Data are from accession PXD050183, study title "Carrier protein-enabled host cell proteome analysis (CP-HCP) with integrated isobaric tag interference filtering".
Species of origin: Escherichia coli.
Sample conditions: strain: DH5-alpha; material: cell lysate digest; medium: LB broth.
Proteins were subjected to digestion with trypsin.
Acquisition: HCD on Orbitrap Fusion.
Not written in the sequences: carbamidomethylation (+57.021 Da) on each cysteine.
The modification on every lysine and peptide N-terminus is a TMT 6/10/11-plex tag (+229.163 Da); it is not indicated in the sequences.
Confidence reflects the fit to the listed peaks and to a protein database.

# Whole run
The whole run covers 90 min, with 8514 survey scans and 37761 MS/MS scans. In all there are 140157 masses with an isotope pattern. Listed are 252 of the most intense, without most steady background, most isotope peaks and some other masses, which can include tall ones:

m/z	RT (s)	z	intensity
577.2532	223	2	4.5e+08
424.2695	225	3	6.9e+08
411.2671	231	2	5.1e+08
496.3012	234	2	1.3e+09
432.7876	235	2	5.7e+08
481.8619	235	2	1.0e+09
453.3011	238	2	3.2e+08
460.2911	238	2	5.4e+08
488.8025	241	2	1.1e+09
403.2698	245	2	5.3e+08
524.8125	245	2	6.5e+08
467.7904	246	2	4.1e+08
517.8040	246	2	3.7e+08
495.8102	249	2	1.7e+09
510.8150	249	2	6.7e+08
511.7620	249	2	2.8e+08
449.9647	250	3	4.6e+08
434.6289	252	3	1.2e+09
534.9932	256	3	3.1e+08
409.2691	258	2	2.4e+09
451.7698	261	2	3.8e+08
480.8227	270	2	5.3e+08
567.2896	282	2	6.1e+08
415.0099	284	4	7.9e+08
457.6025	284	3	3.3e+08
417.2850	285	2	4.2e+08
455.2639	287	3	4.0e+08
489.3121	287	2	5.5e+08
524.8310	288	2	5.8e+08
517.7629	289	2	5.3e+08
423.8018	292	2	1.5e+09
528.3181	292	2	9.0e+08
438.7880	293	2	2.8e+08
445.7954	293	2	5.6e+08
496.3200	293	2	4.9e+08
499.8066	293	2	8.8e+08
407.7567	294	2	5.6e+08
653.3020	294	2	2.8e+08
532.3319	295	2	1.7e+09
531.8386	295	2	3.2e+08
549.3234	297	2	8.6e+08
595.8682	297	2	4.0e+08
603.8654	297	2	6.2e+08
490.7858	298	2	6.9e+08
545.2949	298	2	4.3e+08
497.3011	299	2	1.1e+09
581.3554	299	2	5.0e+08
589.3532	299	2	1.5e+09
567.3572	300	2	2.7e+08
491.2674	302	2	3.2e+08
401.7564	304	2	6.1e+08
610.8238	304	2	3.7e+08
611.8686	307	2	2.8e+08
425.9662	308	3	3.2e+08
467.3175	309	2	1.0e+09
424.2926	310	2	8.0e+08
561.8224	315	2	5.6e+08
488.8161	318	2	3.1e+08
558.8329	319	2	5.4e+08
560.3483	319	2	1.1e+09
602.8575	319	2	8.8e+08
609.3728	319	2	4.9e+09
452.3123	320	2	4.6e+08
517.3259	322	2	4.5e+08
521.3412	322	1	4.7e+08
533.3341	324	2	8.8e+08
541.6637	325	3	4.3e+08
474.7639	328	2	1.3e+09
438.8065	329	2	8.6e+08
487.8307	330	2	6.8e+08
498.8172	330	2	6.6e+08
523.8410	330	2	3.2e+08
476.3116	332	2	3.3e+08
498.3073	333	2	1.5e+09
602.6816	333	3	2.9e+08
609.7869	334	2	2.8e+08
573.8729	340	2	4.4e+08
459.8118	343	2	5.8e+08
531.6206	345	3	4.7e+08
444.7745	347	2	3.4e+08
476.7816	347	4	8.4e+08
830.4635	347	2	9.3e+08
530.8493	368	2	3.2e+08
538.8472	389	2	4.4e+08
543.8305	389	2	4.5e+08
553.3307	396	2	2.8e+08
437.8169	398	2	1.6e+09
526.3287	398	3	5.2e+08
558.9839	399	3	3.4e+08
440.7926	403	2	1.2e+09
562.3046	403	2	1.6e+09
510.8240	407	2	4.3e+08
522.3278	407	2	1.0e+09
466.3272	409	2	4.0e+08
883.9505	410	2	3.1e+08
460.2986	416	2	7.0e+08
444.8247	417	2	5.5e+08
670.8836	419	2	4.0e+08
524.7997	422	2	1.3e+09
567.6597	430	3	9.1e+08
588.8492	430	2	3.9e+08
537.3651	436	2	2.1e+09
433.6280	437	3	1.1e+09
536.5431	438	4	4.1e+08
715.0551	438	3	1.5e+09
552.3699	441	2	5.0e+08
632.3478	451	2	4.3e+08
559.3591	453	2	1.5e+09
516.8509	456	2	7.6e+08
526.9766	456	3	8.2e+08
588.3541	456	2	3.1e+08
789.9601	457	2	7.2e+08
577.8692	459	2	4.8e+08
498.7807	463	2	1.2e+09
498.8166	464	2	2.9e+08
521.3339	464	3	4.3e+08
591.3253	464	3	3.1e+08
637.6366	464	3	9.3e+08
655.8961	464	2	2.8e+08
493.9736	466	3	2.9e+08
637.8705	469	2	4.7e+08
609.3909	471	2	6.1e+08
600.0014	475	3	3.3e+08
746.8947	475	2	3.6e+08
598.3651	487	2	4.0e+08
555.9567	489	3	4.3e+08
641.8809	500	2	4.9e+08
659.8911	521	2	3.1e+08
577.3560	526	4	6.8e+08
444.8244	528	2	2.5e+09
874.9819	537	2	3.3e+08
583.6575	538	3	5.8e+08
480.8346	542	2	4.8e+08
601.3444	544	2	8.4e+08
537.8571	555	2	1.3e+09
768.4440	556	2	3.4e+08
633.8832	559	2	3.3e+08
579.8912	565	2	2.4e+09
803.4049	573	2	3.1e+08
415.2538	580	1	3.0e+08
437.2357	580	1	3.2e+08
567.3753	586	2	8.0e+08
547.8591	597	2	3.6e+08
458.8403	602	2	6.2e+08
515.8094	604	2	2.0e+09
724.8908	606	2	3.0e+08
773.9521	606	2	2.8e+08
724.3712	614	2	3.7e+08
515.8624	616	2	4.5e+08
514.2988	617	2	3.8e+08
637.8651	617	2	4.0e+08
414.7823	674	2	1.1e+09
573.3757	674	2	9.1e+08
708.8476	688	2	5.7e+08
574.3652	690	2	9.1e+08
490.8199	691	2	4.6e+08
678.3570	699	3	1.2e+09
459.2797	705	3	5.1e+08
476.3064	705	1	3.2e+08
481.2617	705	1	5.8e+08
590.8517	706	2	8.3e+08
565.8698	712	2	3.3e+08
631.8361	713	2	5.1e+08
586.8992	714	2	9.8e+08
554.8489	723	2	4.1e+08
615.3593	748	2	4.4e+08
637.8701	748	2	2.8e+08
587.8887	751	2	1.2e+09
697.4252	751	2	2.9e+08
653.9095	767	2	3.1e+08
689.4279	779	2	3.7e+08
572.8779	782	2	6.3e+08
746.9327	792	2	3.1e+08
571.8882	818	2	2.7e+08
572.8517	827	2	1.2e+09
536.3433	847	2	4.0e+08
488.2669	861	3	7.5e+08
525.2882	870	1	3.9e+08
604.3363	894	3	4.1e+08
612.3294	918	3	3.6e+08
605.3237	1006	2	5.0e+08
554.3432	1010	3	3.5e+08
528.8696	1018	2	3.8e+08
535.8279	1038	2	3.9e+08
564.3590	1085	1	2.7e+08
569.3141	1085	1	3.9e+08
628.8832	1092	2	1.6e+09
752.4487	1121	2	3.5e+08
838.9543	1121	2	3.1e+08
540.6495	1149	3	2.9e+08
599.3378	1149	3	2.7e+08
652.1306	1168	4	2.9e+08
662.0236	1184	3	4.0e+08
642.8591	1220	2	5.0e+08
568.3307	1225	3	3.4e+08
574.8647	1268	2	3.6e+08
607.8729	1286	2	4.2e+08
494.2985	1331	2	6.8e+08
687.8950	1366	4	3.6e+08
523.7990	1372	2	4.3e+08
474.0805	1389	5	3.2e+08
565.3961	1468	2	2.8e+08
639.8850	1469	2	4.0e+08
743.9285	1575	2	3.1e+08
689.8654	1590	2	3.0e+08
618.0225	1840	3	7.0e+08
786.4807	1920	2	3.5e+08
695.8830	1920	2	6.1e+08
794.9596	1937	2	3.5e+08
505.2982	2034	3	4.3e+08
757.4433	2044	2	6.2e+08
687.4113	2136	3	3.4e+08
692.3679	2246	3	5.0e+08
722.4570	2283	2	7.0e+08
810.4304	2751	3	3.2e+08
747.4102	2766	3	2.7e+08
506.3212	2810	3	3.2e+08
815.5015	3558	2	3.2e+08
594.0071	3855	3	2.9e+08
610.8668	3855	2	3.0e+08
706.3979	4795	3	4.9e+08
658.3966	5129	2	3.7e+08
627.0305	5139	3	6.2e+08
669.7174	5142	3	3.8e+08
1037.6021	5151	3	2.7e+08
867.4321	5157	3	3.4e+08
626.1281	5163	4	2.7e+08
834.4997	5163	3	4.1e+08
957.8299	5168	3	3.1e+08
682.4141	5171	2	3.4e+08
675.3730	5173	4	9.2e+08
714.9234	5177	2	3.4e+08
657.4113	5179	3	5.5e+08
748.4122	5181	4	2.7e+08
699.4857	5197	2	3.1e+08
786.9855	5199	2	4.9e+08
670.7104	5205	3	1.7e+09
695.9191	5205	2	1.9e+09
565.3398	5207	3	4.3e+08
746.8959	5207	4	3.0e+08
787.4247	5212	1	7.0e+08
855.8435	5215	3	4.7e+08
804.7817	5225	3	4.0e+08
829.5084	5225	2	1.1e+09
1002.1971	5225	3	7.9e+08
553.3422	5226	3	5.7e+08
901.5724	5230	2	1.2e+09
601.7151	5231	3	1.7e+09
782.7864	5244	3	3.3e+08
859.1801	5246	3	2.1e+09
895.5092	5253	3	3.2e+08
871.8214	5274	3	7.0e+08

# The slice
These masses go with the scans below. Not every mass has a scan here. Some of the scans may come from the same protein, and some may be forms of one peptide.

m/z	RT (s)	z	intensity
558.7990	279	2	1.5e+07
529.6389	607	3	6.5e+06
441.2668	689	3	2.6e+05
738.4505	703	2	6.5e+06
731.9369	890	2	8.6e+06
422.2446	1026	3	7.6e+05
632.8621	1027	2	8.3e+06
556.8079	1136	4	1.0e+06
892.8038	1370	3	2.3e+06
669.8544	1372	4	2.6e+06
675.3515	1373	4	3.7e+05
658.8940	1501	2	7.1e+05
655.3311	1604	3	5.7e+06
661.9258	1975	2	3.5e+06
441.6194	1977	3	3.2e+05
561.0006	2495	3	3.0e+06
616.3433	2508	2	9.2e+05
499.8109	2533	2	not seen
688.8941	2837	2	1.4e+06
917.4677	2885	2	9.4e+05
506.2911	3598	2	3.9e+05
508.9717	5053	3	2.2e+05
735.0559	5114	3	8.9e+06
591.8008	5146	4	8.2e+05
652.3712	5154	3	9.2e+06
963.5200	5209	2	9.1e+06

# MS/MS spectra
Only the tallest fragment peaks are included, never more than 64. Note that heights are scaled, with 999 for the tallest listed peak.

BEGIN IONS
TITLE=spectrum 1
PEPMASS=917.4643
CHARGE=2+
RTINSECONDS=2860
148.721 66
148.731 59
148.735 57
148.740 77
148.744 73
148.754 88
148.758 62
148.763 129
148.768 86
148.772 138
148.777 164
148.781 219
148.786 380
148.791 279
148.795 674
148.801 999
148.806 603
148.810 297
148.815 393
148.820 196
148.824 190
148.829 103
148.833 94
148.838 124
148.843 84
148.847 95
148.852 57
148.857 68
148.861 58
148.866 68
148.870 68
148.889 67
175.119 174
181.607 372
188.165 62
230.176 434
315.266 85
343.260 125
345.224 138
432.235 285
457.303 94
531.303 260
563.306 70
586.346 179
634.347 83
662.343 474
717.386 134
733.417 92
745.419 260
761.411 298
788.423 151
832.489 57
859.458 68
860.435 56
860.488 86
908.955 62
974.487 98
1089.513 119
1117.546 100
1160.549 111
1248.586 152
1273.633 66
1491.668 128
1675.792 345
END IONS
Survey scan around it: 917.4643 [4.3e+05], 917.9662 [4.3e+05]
Assignment: LNEMAADDALSEAVR
Probability correct: 0.99
Assigned peaks: 175.119 = y1, 345.224 = y3, 745.419 = y7, 860.435 = y8, 1117.546 = y11, 1248.586 = y12, 1491.668 = y14, 343.260 = b1, 457.303 = b2, 586.346 = b3, 717.386 = b4, 788.423 = b5, 859.458 = b6, 974.487 = b7, 1089.513 = b8, 1160.549 = b9, 1273.633 = b10, 908.955 = parent-NH3^2

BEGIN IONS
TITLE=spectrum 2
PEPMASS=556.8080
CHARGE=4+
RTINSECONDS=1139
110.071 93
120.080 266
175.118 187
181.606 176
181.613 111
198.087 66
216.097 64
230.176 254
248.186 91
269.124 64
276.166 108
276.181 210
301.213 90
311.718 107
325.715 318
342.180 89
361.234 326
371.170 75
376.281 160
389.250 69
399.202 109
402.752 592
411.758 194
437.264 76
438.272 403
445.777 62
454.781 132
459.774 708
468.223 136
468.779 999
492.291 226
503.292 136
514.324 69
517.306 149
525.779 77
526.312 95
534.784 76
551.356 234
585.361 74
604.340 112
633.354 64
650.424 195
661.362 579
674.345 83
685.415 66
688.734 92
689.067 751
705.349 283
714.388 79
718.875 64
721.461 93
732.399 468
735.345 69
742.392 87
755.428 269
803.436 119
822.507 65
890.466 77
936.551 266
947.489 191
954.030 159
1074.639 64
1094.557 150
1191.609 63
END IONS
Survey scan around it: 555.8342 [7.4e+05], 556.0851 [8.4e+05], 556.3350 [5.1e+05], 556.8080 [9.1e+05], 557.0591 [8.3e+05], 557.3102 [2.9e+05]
Assignment: AHIVATNPPFGSAAGTNITR
Probability correct: 0.99
Assigned peaks: 175.118 = y1, 276.166 = y2, 389.250 = y3, 503.292 = y4, 604.340 = y5, 661.362 = y6, 732.399 = y7, 803.436 = y8, 890.466 = y9, 947.489 = y10, 1094.557 = y11, 1191.609 = y12, 301.213 = b1, 438.272 = b2, 551.356 = b3, 276.181 = b3^2, 650.424 = b4, 325.715 = b4^2, 721.461 = b5, 361.234 = b5^2, 822.507 = b6, 411.758 = b6^2, 936.551 = b7, 468.779 = b7^2, 517.306 = b8^2, 714.388 = y7-H2O, 402.752 = b6-H2O^2, 459.774 = b7-H2O^2, 198.087 = int. TN-H2O, 216.097 = int. TN, 342.180 = int. PPF, 399.202 = int. PPFG, 110.071 = imm H, 120.080 = imm F

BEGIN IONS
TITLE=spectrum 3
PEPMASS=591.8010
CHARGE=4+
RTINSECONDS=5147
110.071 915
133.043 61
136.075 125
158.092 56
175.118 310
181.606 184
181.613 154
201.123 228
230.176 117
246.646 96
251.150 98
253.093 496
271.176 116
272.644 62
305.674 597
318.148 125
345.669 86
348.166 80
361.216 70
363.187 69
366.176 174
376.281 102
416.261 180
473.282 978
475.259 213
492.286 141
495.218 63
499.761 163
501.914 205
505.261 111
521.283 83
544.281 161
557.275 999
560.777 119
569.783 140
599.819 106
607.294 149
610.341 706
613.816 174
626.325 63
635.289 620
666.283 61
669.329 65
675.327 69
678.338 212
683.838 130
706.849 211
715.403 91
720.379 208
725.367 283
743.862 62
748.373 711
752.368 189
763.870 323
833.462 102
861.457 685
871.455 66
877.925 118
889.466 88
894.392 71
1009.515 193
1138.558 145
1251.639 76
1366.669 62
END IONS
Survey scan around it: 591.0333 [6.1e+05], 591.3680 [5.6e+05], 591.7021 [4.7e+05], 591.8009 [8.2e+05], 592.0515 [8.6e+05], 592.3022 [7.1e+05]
Assignment: MNCLLHDIEGNLDHGGAIR
Probability correct: 0.99
Assigned peaks: 175.118 = y1, 416.261 = y4, 473.282 = y5, 610.341 = y6, 305.674 = y6^2, 725.367 = y7, 363.187 = y7^2, 1009.515 = y10, 505.261 = y10^2, 1138.558 = y11, 569.783 = y11^2, 1251.639 = y12, 626.325 = y12^2, 1366.669 = y13, 683.838 = y13^2, 752.368 = y14^2, 501.914 = y14^3, 635.289 = b3, 748.373 = b4, 861.457 = b5, 499.761 = b6^2, 557.275 = b7^2, 613.816 = b8^2, 678.338 = b9^2, 706.849 = b10^2, 763.870 = b11^2, 877.925 = b13^2, 158.092 = y1-NH3, 271.176 = y2-NH3, 560.777 = y11-H2O^2, 675.327 = y13-NH3^2, 743.862 = y14-NH3^2, 607.294 = a3, 833.462 = a5, 251.150 = int. LH, 253.093 = int. HD, 366.176 = int. LHD, 495.218 = int. HDIE, 110.071 = imm H, 133.043 = imm C(cam)

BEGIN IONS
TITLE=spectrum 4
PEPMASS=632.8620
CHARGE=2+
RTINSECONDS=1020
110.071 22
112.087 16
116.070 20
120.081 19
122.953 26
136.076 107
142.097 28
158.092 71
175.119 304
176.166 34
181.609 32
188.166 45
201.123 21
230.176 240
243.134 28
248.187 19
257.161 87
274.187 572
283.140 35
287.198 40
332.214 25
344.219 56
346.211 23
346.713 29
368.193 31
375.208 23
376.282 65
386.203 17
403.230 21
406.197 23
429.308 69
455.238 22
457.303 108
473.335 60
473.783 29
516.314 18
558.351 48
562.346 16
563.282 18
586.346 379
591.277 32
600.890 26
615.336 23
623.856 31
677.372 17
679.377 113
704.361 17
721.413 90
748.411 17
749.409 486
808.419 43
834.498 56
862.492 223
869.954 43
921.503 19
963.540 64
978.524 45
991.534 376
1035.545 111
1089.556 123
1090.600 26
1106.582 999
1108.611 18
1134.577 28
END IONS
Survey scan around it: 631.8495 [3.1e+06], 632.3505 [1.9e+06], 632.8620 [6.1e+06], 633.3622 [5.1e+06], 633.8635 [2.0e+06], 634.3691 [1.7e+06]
Assignment: GGIEYIEVR
Probability correct: 0.99
Assigned peaks: 175.119 = y1, 274.187 = y2, 403.230 = y3, 516.314 = y4, 679.377 = y5, 808.419 = y6, 921.503 = y7, 978.524 = y8, 749.409 = b5, 862.492 = b6, 991.534 = b7, 1090.600 = b8, 158.092 = y1-NH3, 257.161 = y2-NH3, 386.203 = y3-NH3, 963.540 = a7, 623.856 = parent-H2O^2, 243.134 = int. IE, 406.197 = int. IEY, 112.087 = imm R-NH3, 136.076 = imm Y

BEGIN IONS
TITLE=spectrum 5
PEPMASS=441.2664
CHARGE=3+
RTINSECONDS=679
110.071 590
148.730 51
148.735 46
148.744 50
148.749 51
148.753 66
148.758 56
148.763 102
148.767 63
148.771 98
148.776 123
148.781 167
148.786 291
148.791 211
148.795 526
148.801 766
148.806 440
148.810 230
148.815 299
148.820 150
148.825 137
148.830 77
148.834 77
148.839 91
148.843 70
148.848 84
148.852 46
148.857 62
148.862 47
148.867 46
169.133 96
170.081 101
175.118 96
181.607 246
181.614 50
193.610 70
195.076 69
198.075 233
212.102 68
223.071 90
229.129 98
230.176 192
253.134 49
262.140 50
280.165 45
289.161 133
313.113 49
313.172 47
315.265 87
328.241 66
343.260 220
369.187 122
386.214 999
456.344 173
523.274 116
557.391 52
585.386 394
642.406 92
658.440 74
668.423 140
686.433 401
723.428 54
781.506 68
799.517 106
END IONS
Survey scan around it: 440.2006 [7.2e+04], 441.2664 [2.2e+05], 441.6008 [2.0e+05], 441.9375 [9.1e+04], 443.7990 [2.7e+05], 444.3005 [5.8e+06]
Assignment: IIETLHPGGR
Probability correct: 0.99
Assigned peaks: 175.118 = y1, 289.161 = y3, 386.214 = y4, 193.610 = y4^2, 523.274 = y5, 262.140 = y5^2, 343.260 = b1, 456.344 = b2, 585.386 = b3, 686.433 = b4, 799.517 = b5, 369.187 = y4-NH3, 668.423 = b4-H2O, 781.506 = b5-H2O, 315.265 = a1, 557.391 = a3, 212.102 = int. PGG, 110.071 = imm H

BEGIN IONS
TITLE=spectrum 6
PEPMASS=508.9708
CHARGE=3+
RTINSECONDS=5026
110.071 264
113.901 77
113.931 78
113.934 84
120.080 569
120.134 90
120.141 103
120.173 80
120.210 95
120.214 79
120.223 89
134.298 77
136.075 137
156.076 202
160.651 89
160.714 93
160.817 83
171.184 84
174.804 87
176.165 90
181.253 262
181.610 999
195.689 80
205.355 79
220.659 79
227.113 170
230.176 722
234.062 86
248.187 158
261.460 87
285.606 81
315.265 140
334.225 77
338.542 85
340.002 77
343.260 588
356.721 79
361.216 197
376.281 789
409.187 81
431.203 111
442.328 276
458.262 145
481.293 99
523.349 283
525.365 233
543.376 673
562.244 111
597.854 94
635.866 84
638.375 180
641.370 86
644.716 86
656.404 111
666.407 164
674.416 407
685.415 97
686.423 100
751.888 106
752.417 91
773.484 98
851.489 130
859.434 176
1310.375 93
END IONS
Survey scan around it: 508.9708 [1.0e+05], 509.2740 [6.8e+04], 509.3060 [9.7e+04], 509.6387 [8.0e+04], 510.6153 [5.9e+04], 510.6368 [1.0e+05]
Assignment: LVTMVNDFK
Probability correct: 0.99
Assigned peaks: 376.281 = y1, 523.349 = y2, 638.375 = y3, 752.417 = y4, 851.489 = y5, 343.260 = b1, 442.328 = b2, 543.376 = b3, 674.416 = b4, 773.484 = b5, 525.365 = b3-H2O, 656.404 = b4-H2O, 315.265 = a1, 120.080 = imm F

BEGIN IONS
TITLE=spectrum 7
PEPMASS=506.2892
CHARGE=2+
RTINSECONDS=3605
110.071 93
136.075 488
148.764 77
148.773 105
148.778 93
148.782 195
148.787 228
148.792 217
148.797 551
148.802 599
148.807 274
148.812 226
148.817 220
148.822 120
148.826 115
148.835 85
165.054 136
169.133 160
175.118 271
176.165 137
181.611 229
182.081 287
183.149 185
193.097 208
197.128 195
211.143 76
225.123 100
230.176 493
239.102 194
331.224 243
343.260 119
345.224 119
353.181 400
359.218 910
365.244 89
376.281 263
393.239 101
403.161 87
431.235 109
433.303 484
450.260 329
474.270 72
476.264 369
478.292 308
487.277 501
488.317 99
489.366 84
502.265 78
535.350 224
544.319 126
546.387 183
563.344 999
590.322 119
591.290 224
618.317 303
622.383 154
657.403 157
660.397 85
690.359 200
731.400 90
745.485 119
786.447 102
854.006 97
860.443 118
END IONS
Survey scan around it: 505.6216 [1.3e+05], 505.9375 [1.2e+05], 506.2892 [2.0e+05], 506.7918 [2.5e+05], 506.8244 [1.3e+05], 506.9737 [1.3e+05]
Assignment: YGLPIGY
Probability correct: 0.99
Assigned peaks: 182.081 = y1, 239.102 = y2, 393.239 = b1, 450.260 = b2, 563.344 = b3, 660.397 = b4, 431.235 = y4-H2O, 365.244 = a1, 535.350 = a3, 136.075 = imm Y

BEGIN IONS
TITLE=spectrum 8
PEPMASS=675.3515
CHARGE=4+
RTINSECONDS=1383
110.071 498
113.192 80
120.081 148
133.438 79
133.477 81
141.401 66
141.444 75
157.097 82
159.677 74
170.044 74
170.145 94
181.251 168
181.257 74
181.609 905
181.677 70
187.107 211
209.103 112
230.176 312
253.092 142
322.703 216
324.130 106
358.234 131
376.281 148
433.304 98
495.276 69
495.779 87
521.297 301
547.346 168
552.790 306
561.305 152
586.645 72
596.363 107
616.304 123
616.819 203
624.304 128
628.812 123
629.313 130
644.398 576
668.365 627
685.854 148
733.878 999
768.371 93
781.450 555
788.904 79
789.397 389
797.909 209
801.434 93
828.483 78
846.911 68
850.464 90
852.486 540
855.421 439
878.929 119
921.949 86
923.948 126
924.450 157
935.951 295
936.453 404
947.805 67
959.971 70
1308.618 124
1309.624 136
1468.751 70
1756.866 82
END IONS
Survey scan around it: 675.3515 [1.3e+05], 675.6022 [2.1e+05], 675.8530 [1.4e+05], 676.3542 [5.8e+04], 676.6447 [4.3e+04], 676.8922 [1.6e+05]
Assignment: QYFIAHDQPIYENPSPGNK + a sodium ion in place of a proton (+21.982 Da) (site open)
Probability correct: 0.90
Assigned peaks: 376.281 = y1, 547.346 = y3, 644.398 = y4, 322.703 = y4^2, 828.483 = y6, 628.812 = y9^2, 733.878 = y11^2, 797.909 = y12^2, 855.421 = y13^2, 923.948 = y14^2, 616.304 = y14^3, 358.234 = b1, 521.297 = b2, 668.365 = b3, 781.450 = b4, 852.486 = b5, 495.276 = b6^2, 552.790 = b7^2, 616.819 = b8^2, 1756.866 = b12, 878.929 = b12^2, 935.951 = b13^2, 788.904 = y12-H2O^2, 789.397 = y12-NH3^2, 846.911 = y13-NH3^2, 209.103 = int. AH, 253.092 = int. HD, 324.130 = int. AHD, 110.071 = imm H, 120.081 = imm F, 629.313 = y9^2 isotope, 924.450 = y14^2 isotope, 936.453 = b13^2 isotope

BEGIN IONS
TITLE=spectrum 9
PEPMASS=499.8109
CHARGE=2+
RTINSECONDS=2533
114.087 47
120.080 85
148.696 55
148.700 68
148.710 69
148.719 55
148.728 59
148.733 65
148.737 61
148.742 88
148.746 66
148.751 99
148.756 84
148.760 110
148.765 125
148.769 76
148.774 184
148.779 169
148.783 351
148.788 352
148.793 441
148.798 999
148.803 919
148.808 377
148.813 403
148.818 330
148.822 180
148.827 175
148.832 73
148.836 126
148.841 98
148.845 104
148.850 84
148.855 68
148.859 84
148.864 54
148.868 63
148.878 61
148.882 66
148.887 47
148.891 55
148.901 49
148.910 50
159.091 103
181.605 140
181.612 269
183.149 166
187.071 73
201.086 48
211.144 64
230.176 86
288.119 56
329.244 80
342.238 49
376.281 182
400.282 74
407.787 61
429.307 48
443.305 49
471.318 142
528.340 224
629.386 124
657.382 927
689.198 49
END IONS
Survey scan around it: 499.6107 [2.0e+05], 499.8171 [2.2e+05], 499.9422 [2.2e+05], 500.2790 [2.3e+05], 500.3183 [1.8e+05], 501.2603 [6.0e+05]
Assignment: VAAGEPLL
Probability correct: 0.30
Assigned peaks: 342.238 = y3, 329.244 = b1, 400.282 = b2, 471.318 = b3, 528.340 = b4, 657.382 = b5, 629.386 = a5

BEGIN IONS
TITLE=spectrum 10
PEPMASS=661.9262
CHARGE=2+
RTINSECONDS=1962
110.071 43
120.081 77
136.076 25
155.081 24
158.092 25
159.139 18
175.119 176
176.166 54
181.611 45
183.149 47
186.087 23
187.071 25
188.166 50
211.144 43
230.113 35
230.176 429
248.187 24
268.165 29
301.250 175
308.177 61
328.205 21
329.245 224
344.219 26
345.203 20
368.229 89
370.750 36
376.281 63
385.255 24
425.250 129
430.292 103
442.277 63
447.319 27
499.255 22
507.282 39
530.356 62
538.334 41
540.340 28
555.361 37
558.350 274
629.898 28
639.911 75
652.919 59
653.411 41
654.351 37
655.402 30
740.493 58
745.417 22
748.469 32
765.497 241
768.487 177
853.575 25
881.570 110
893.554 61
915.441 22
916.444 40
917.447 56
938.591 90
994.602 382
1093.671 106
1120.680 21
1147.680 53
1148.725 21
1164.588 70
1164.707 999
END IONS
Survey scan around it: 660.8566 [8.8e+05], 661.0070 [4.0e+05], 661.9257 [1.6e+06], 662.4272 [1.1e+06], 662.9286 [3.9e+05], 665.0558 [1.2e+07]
Assignment: VTQPIIGPLR
Probability correct: 0.99
Assigned peaks: 175.119 = y1, 385.255 = y3, 442.277 = y4, 555.361 = y5, 765.497 = y7, 893.554 = y8, 994.602 = y9, 329.245 = b1, 430.292 = b2, 558.350 = b3, 655.402 = b4, 768.487 = b5, 881.570 = b6, 938.591 = b7, 1148.725 = b9, 158.092 = y1-NH3, 368.229 = y3-NH3, 425.250 = y4-NH3, 538.334 = y5-NH3, 748.469 = y7-NH3, 540.340 = b3-H2O, 301.250 = a1, 530.356 = a3, 740.493 = a5, 853.575 = a6, 652.919 = parent-H2O^2, 653.411 = parent-NH3^2, 155.081 = int. GP, 183.149 = int. PI-CO, 211.144 = int. PI, 230.113 = int. TQ, 268.165 = int. IGP

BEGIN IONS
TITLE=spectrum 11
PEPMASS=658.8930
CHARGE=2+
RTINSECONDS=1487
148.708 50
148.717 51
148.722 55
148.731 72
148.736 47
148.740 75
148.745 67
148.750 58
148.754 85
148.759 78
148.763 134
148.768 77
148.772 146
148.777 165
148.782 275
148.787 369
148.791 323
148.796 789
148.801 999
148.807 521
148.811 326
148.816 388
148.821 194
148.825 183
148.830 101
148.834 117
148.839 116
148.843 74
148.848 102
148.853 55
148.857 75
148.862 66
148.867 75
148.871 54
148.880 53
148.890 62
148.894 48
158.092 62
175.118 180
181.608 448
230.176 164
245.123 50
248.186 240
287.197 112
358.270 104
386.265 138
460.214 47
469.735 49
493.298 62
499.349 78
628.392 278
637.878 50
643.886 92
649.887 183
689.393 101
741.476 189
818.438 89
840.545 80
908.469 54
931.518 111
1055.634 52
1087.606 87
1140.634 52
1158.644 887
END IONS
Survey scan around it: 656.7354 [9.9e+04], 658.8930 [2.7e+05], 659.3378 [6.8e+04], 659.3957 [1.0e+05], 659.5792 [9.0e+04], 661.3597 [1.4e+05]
Assignment: GVIEIVSGASR
Probability correct: 0.99
Assigned peaks: 175.118 = y1, 689.393 = y7, 818.438 = y8, 931.518 = y9, 287.197 = b1, 386.265 = b2, 499.349 = b3, 628.392 = b4, 741.476 = b5, 840.545 = b6, 1055.634 = b9, 158.092 = y1-NH3, 245.123 = y2-NH3, 460.214 = y5-NH3, 358.270 = a2, 649.887 = parent-H2O^2

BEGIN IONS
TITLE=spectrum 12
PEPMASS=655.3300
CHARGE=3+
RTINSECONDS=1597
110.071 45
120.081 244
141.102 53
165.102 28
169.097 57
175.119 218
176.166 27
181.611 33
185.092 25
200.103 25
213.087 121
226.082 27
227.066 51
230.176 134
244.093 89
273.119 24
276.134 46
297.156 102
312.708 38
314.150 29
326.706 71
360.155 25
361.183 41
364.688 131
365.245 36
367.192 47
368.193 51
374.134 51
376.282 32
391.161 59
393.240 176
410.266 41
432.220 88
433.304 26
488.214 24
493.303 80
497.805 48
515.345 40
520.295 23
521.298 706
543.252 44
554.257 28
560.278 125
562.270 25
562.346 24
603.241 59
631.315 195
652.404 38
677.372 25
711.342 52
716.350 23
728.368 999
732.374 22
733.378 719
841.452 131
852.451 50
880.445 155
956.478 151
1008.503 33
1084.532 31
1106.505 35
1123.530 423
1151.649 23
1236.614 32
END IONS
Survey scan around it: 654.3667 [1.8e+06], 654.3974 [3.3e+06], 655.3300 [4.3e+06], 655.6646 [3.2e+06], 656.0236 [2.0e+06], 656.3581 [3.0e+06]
Assignment: YQPDFQDLPAQAADR
Probability correct: 0.99
Assigned peaks: 175.119 = y1, 361.183 = y3, 432.220 = y4, 560.278 = y5, 631.315 = y6, 728.368 = y7, 364.688 = y7^2, 841.452 = y8, 956.478 = y9, 1084.532 = y10, 733.378 = b4, 880.445 = b5, 1008.503 = b6, 1123.530 = b7, 1236.614 = b8, 273.119 = y2-NH3, 543.252 = y5-NH3, 711.342 = y7-NH3, 716.350 = b4-NH3, 1106.505 = b7-NH3, 852.451 = a5, 141.102 = int. PA-CO, 169.097 = int. PA, 185.092 = int. PD-CO, 200.103 = int. AQ, 213.087 = int. PD, 244.093 = int. QD, 276.134 = int. FQ, 297.156 = int. PAQ, 360.155 = int. PDF, 368.193 = int. PAQA, 391.161 = int. DFQ, 488.214 = int. QPDF, 554.257 = int. PAQAAD, 603.241 = int. PDFQD, 120.081 = imm F

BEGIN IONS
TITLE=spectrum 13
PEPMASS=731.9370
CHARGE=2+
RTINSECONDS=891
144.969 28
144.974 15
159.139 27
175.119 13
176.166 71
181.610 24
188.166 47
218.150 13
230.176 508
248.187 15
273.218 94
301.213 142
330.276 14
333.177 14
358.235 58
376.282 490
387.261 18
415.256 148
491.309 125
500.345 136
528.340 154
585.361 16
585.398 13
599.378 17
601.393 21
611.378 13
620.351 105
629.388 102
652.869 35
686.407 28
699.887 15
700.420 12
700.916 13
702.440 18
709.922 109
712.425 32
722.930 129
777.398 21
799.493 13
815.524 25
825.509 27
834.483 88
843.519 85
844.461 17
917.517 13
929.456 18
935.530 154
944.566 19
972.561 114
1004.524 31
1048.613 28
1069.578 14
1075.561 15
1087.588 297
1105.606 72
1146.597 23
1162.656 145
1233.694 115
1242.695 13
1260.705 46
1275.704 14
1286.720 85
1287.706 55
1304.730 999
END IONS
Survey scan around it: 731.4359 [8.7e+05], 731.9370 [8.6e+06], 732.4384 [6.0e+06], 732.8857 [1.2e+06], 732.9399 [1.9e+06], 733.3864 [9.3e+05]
Assignment: AGGITTLEDK
Probability correct: 0.99
Assigned peaks: 376.282 = y1, 491.309 = y2, 620.351 = y3, 834.483 = y5, 935.530 = y6, 1048.613 = y7, 1162.656 = y9, 301.213 = b1, 358.235 = b2, 415.256 = b3, 528.340 = b4, 629.388 = b5, 843.519 = b7, 972.561 = b8, 1087.588 = b9, 917.517 = y6-H2O, 611.378 = b5-H2O, 712.425 = b6-H2O, 825.509 = b7-H2O, 1069.578 = b9-H2O, 273.218 = a1, 387.261 = a3, 500.345 = a4, 601.393 = a5, 815.524 = a7, 944.566 = a8, 722.930 = parent-H2O^2

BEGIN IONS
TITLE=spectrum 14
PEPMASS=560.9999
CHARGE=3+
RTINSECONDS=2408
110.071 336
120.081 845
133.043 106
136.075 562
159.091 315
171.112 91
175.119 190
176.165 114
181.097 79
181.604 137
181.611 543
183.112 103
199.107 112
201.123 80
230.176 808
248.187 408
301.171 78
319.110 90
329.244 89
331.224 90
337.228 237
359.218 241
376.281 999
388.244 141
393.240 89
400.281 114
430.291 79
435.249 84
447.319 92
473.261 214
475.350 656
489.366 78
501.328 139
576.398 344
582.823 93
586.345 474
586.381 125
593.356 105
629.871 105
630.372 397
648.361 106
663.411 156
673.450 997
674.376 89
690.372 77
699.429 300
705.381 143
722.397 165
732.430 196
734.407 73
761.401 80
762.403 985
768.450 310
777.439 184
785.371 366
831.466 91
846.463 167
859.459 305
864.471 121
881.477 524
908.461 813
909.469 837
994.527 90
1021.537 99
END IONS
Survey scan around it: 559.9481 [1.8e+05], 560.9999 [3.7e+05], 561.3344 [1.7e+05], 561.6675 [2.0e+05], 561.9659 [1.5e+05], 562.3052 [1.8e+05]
Assignment: GTPYGGFVPTVK
Probability correct: 0.99
Assigned peaks: 376.281 = y1, 475.350 = y2, 576.398 = y3, 673.450 = y4, 337.228 = y4^2, 388.244 = b2, 648.361 = b4, 705.381 = b5, 762.403 = b6, 909.469 = b7, 734.407 = a6, 881.477 = a7, 120.081 = imm F, 136.075 = imm Y

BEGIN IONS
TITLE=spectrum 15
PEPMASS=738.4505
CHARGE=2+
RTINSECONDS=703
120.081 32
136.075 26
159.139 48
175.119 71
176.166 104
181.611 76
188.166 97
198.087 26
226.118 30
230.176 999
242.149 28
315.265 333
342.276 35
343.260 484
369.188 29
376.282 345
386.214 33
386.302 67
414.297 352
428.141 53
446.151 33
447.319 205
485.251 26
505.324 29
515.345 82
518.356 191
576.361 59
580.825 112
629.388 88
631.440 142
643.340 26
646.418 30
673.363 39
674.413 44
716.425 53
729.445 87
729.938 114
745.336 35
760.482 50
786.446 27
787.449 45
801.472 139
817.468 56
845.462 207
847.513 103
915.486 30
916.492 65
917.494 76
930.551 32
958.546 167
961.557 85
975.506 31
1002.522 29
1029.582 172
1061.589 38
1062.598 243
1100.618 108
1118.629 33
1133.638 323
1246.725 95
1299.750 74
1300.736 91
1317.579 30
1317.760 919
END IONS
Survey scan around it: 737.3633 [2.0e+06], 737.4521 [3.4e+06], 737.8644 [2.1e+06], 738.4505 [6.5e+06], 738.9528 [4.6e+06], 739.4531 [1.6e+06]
Assignment: IATNSELAAK
Probability correct: 0.99
Assigned peaks: 376.282 = y1, 447.319 = y2, 518.356 = y3, 631.440 = y4, 760.482 = y5, 847.513 = y6, 961.557 = y7, 1062.598 = y8, 1133.638 = y9, 343.260 = b1, 414.297 = b2, 515.345 = b3, 629.388 = b4, 716.425 = b5, 845.462 = b6, 958.546 = b7, 1029.582 = b8, 1100.618 = b9, 315.265 = a1, 386.302 = a2, 817.468 = a6, 930.551 = a7, 729.445 = parent-H2O^2, 729.938 = parent-NH3^2

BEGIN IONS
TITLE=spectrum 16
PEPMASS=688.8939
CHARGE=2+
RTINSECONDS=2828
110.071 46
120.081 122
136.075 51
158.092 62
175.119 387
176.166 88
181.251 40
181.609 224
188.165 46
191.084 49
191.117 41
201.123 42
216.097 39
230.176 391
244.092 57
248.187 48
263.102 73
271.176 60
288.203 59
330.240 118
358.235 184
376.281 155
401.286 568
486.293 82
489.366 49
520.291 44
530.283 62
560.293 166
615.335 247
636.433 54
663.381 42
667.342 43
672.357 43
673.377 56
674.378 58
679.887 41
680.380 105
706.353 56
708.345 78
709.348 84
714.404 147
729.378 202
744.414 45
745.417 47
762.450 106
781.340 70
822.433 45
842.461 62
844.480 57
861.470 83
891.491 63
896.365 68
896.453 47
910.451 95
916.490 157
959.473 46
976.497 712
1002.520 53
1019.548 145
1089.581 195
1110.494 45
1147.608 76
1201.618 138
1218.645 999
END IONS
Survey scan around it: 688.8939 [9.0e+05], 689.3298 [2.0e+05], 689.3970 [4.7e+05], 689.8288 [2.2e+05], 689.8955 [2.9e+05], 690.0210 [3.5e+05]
Assignment: QQEVFDLIR
Probability correct: 0.99
Assigned peaks: 175.119 = y1, 288.203 = y2, 401.286 = y3, 663.381 = y5, 762.450 = y6, 891.491 = y7, 1019.548 = y8, 358.235 = b1, 486.293 = b2, 615.335 = b3, 714.404 = b4, 861.470 = b5, 976.497 = b6, 1089.581 = b7, 158.092 = y1-NH3, 271.176 = y2-NH3, 745.417 = y6-NH3, 1002.520 = y8-NH3, 959.473 = b6-NH3, 330.240 = a1, 679.887 = parent-H2O^2, 680.380 = parent-NH3^2, 263.102 = int. FD, 120.081 = imm F

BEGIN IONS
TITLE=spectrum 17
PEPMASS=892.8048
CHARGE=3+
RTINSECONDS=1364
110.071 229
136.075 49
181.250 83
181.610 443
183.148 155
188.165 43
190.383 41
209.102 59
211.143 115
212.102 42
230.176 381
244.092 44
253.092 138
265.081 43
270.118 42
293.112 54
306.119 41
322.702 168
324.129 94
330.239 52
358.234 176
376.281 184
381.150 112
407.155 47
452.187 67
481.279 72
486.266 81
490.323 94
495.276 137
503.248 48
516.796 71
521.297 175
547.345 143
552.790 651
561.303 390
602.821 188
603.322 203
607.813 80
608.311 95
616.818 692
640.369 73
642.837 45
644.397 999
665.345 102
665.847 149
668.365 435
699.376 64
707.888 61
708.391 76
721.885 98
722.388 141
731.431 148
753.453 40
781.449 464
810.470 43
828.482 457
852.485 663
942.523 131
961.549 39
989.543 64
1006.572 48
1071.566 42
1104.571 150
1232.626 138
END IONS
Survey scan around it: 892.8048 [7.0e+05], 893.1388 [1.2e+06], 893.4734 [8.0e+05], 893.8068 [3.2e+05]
Compared with scan 8, the neutral mass is about 21.98 Da lighter. Shared peaks include that scan's b6^2, b7^2, b8^2, y1, y3, y4, y4^2 and y6.
Assignment: QYFIAHDQPIYENPSPGNK
Probability correct: 0.99
Assigned peaks: 376.281 = y1, 490.323 = y2, 547.345 = y3, 644.397 = y4, 322.702 = y4^2, 731.431 = y5, 828.482 = y6, 942.523 = y7, 1071.566 = y8, 358.234 = b1, 521.297 = b2, 668.365 = b3, 781.449 = b4, 852.485 = b5, 989.543 = b6, 495.276 = b6^2, 1104.571 = b7, 552.790 = b7^2, 1232.626 = b8, 616.818 = b8^2, 665.345 = b9^2, 721.885 = b10^2, 810.470 = y6-H2O, 665.847 = y10-NH3^2, 486.266 = b6-H2O^2, 607.813 = b8-H2O^2, 608.311 = b8-NH3^2, 330.239 = a1, 640.369 = a3, 753.453 = a4, 961.549 = a6, 183.148 = int. PI-CO, 209.102 = int. AH, 211.143 = int. PI, 212.102 = int. NP, 244.092 = int. DQ, 253.092 = int. HD, 293.112 = int. YE, 324.129 = int. AHD, 381.150 = int. HDQ, 407.155 = int. YEN, 110.071 = imm H, 136.075 = imm Y, 722.388 = b10^2 isotope

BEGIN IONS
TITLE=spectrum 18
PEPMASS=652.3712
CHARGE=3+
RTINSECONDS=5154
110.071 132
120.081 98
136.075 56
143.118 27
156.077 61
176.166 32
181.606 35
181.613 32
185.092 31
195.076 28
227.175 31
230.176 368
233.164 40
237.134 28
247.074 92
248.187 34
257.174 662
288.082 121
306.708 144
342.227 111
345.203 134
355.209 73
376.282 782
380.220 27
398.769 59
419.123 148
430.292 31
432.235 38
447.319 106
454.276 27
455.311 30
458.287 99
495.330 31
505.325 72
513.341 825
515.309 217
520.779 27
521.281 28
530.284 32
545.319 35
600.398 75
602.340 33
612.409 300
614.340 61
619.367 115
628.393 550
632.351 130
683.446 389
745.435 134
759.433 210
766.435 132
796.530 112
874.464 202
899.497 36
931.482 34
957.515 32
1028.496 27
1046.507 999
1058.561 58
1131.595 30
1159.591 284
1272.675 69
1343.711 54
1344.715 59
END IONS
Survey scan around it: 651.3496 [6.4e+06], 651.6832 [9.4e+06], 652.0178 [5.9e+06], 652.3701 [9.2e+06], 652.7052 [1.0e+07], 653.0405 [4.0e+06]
Assignment: DIGIMDGDLLAVHK
Probability correct: 0.90
Assigned peaks: 376.282 = y1, 513.341 = y2, 257.174 = y2^2, 612.409 = y3, 306.708 = y3^2, 683.446 = y4, 342.227 = y4^2, 796.530 = y5, 398.769 = y5^2, 455.311 = y6^2, 345.203 = b1, 458.287 = b2, 515.309 = b3, 628.393 = b4, 759.433 = b5, 874.464 = b6, 931.482 = b7, 1046.507 = b8, 1159.591 = b9, 1272.675 = b10, 1343.711 = b11, 495.330 = y2-H2O, 1028.496 = b8-H2O, 430.292 = a2, 600.398 = a4, 1131.595 = a9, 227.175 = int. LL, 237.134 = int. VH, 247.074 = int. MD, 288.082 = int. DGD, 110.071 = imm H, 1344.715 = b11 isotope

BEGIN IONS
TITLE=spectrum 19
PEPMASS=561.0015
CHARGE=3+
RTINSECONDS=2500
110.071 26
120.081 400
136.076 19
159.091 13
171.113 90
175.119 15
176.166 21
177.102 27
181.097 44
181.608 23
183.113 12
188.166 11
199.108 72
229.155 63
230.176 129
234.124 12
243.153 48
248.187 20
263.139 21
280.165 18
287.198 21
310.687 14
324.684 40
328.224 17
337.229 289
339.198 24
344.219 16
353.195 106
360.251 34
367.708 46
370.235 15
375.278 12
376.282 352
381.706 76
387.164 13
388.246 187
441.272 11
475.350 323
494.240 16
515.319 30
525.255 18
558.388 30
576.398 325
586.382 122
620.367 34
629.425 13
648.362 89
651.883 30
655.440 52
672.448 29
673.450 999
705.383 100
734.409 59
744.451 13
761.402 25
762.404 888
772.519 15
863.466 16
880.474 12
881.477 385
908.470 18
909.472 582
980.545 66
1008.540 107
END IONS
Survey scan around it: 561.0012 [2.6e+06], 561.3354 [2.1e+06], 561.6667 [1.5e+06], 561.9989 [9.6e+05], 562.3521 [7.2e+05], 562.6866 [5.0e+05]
The same precursor as scan 14, but 2 min later. The peaks in common include that scan's b5, b6, b7, y1, y2, y3, y4 and y4^2.
Assignment: GTPYGGFVPTVK
Probability correct: 0.99
Assigned peaks: 376.282 = y1, 475.350 = y2, 576.398 = y3, 673.450 = y4, 337.229 = y4^2, 772.519 = y5, 287.198 = b1, 388.246 = b2, 648.362 = b4, 705.383 = b5, 762.404 = b6, 909.472 = b7, 1008.540 = b8, 558.388 = y3-H2O, 655.440 = y4-H2O, 328.224 = y4-H2O^2, 370.235 = b2-H2O, 360.251 = a2, 620.367 = a4, 734.409 = a6, 881.477 = a7, 980.545 = a8, 171.113 = int. TP-CO, 181.097 = int. TP-H2O, 199.108 = int. TP, 120.081 = imm F, 136.076 = imm Y

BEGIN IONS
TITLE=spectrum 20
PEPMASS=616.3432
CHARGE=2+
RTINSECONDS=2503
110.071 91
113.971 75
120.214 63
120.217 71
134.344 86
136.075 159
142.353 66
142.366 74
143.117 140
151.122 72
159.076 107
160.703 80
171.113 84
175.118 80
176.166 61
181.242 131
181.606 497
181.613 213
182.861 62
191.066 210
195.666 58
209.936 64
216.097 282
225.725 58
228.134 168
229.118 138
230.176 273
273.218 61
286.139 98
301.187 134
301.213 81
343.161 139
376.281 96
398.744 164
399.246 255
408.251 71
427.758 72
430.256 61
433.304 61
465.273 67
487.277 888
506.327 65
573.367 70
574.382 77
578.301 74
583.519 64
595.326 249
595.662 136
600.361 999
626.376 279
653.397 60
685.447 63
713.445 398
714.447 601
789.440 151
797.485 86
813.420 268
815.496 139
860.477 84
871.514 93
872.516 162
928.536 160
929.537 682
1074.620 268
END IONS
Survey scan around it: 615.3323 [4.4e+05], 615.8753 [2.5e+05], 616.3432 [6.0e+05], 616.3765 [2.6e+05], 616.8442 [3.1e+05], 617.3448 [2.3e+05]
Assignment: AADIITGGLDG
Probability correct: 0.80
Assigned peaks: 191.066 = y2, 301.213 = b1, 487.277 = b3, 600.361 = b4, 713.445 = b5, 871.514 = b7, 928.536 = b8, 286.139 = y3-H2O, 343.161 = y4-H2O, 273.218 = a1, 685.447 = a5, 216.097 = int. TGG, 228.134 = int. GGL

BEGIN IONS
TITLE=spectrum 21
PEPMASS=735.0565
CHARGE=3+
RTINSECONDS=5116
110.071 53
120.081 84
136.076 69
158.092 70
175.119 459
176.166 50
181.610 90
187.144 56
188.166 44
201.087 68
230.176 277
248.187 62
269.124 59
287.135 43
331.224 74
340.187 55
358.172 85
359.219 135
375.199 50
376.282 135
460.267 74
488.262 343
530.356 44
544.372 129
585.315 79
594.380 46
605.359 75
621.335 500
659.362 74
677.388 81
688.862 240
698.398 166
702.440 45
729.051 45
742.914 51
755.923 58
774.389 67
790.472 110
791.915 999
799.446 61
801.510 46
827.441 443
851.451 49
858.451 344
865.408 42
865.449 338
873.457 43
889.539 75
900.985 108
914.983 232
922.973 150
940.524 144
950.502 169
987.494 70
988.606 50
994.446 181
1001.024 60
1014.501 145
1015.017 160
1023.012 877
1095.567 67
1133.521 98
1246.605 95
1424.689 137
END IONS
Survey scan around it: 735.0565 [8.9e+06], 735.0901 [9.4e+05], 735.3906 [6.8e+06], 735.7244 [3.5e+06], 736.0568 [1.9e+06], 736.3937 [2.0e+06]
Assignment: EEPLEILREEDFVAER
Probability correct: 0.99
Assigned peaks: 175.119 = y1, 375.199 = y3, 621.335 = y5, 865.408 = y7, 994.446 = y8, 688.862 = y11^2, 858.451 = y14^2, 922.973 = y15^2, 359.219 = b1, 488.262 = b2, 585.315 = b3, 698.398 = b4, 827.441 = b5, 940.524 = b6, 605.359 = b8^2, 791.915 = b11^2, 865.449 = b12^2, 914.983 = b13^2, 950.502 = b14^2, 1015.017 = b15^2, 158.092 = y1-NH3, 287.135 = y2-NH3, 358.172 = y3-NH3, 1133.521 = y9-NH3, 1246.605 = y10-NH3, 331.224 = a1, 460.267 = a2, 799.446 = a5, 729.051 = parent-H2O^3, 201.087 = int. AE, 340.187 = int. EPL, 120.081 = imm F
Likely also present: LGYNLVVLDSQNNPAK, 3+, precursor 735.09. Ions: 677.388 = b4, 790.472 = b5, 889.539 = b6, 988.606 = b7

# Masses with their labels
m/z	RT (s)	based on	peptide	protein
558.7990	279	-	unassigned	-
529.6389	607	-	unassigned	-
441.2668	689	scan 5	IIETLHPGGR	hsdM
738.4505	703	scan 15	IATNSELAAK	uxaA
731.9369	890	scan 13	AGGITTLEDK	uxaA
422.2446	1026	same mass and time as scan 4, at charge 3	GGIEYIEVR	gshA
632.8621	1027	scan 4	GGIEYIEVR	gshA
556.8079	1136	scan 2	AHIVATNPPFGSAAGTNITR	hsdM
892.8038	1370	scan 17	QYFIAHDQPIYENPSPGNK	uxaA
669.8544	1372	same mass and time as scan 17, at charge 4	QYFIAHDQPIYENPSPGNK	uxaA
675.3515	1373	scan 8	QYFIAHDQPIYENPSPGNK with a sodium ion in place of a proton (+21.982 Da); the site is not settled	uxaA
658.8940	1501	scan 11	GVIEIVSGASR	lexA
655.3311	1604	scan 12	YQPDFQDLPAQAADR	uxaA
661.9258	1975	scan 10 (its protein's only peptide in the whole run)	VTQPIIGPLR	yggT (rests on one peptide)
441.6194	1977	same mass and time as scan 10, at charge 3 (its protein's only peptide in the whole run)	VTQPIIGPLR	yggT (rests on one peptide)
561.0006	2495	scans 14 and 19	GTPYGGFVPTVK	uxaA
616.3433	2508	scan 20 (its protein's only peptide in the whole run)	AADIITGGLDG (uncertain)	waaG, if the peptide is right (rests on one peptide)
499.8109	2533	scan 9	VAAGEPLL (only a guess)	lexA, if the peptide is right
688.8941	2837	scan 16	QQEVFDLIR	lexA
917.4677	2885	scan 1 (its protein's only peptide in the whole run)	LNEMAADDALSEAVR	yaeP (rests on one peptide)
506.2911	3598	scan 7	YGLPIGY	uxaA
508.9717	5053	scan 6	LVTMVNDFK	uxaA
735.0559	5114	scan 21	EEPLEILREEDFVAER	gshA
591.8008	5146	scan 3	MNCLLHDIEGNLDHGGAIR	hsdM
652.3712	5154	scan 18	DIGIMDGDLLAVHK	lexA
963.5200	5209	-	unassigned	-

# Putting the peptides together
- Scans 2, 3 and 5: 3 peptides of Type I restriction enzyme EcoKI methylase subunit (hsdM, P08957). These scans cover residues 227-245, 260-279 and 296-305 of its 529 residues.
- Scans 4 and 21: 2 peptides of Glutamate--cysteine ligase (gshA, Q8X900). These scans cover residues 322-330 and 477-492 of its 518 residues.
- Scans 6, 7, 8, 12, 13, 14, 15, 17 and 19: 7 peptides of Altronate dehydratase (uxaA, P42604). These scans cover residues 58-64, 92-106, 321-358 and 417-438 of its 495 residues.
- Scans 11, 16 and 18: 3 peptides of LexA repressor (lexA, P0A7C4). These scans cover residues 8-16, 54-64 and 122-135 of its 202 residues. Scan 9 may belong here too.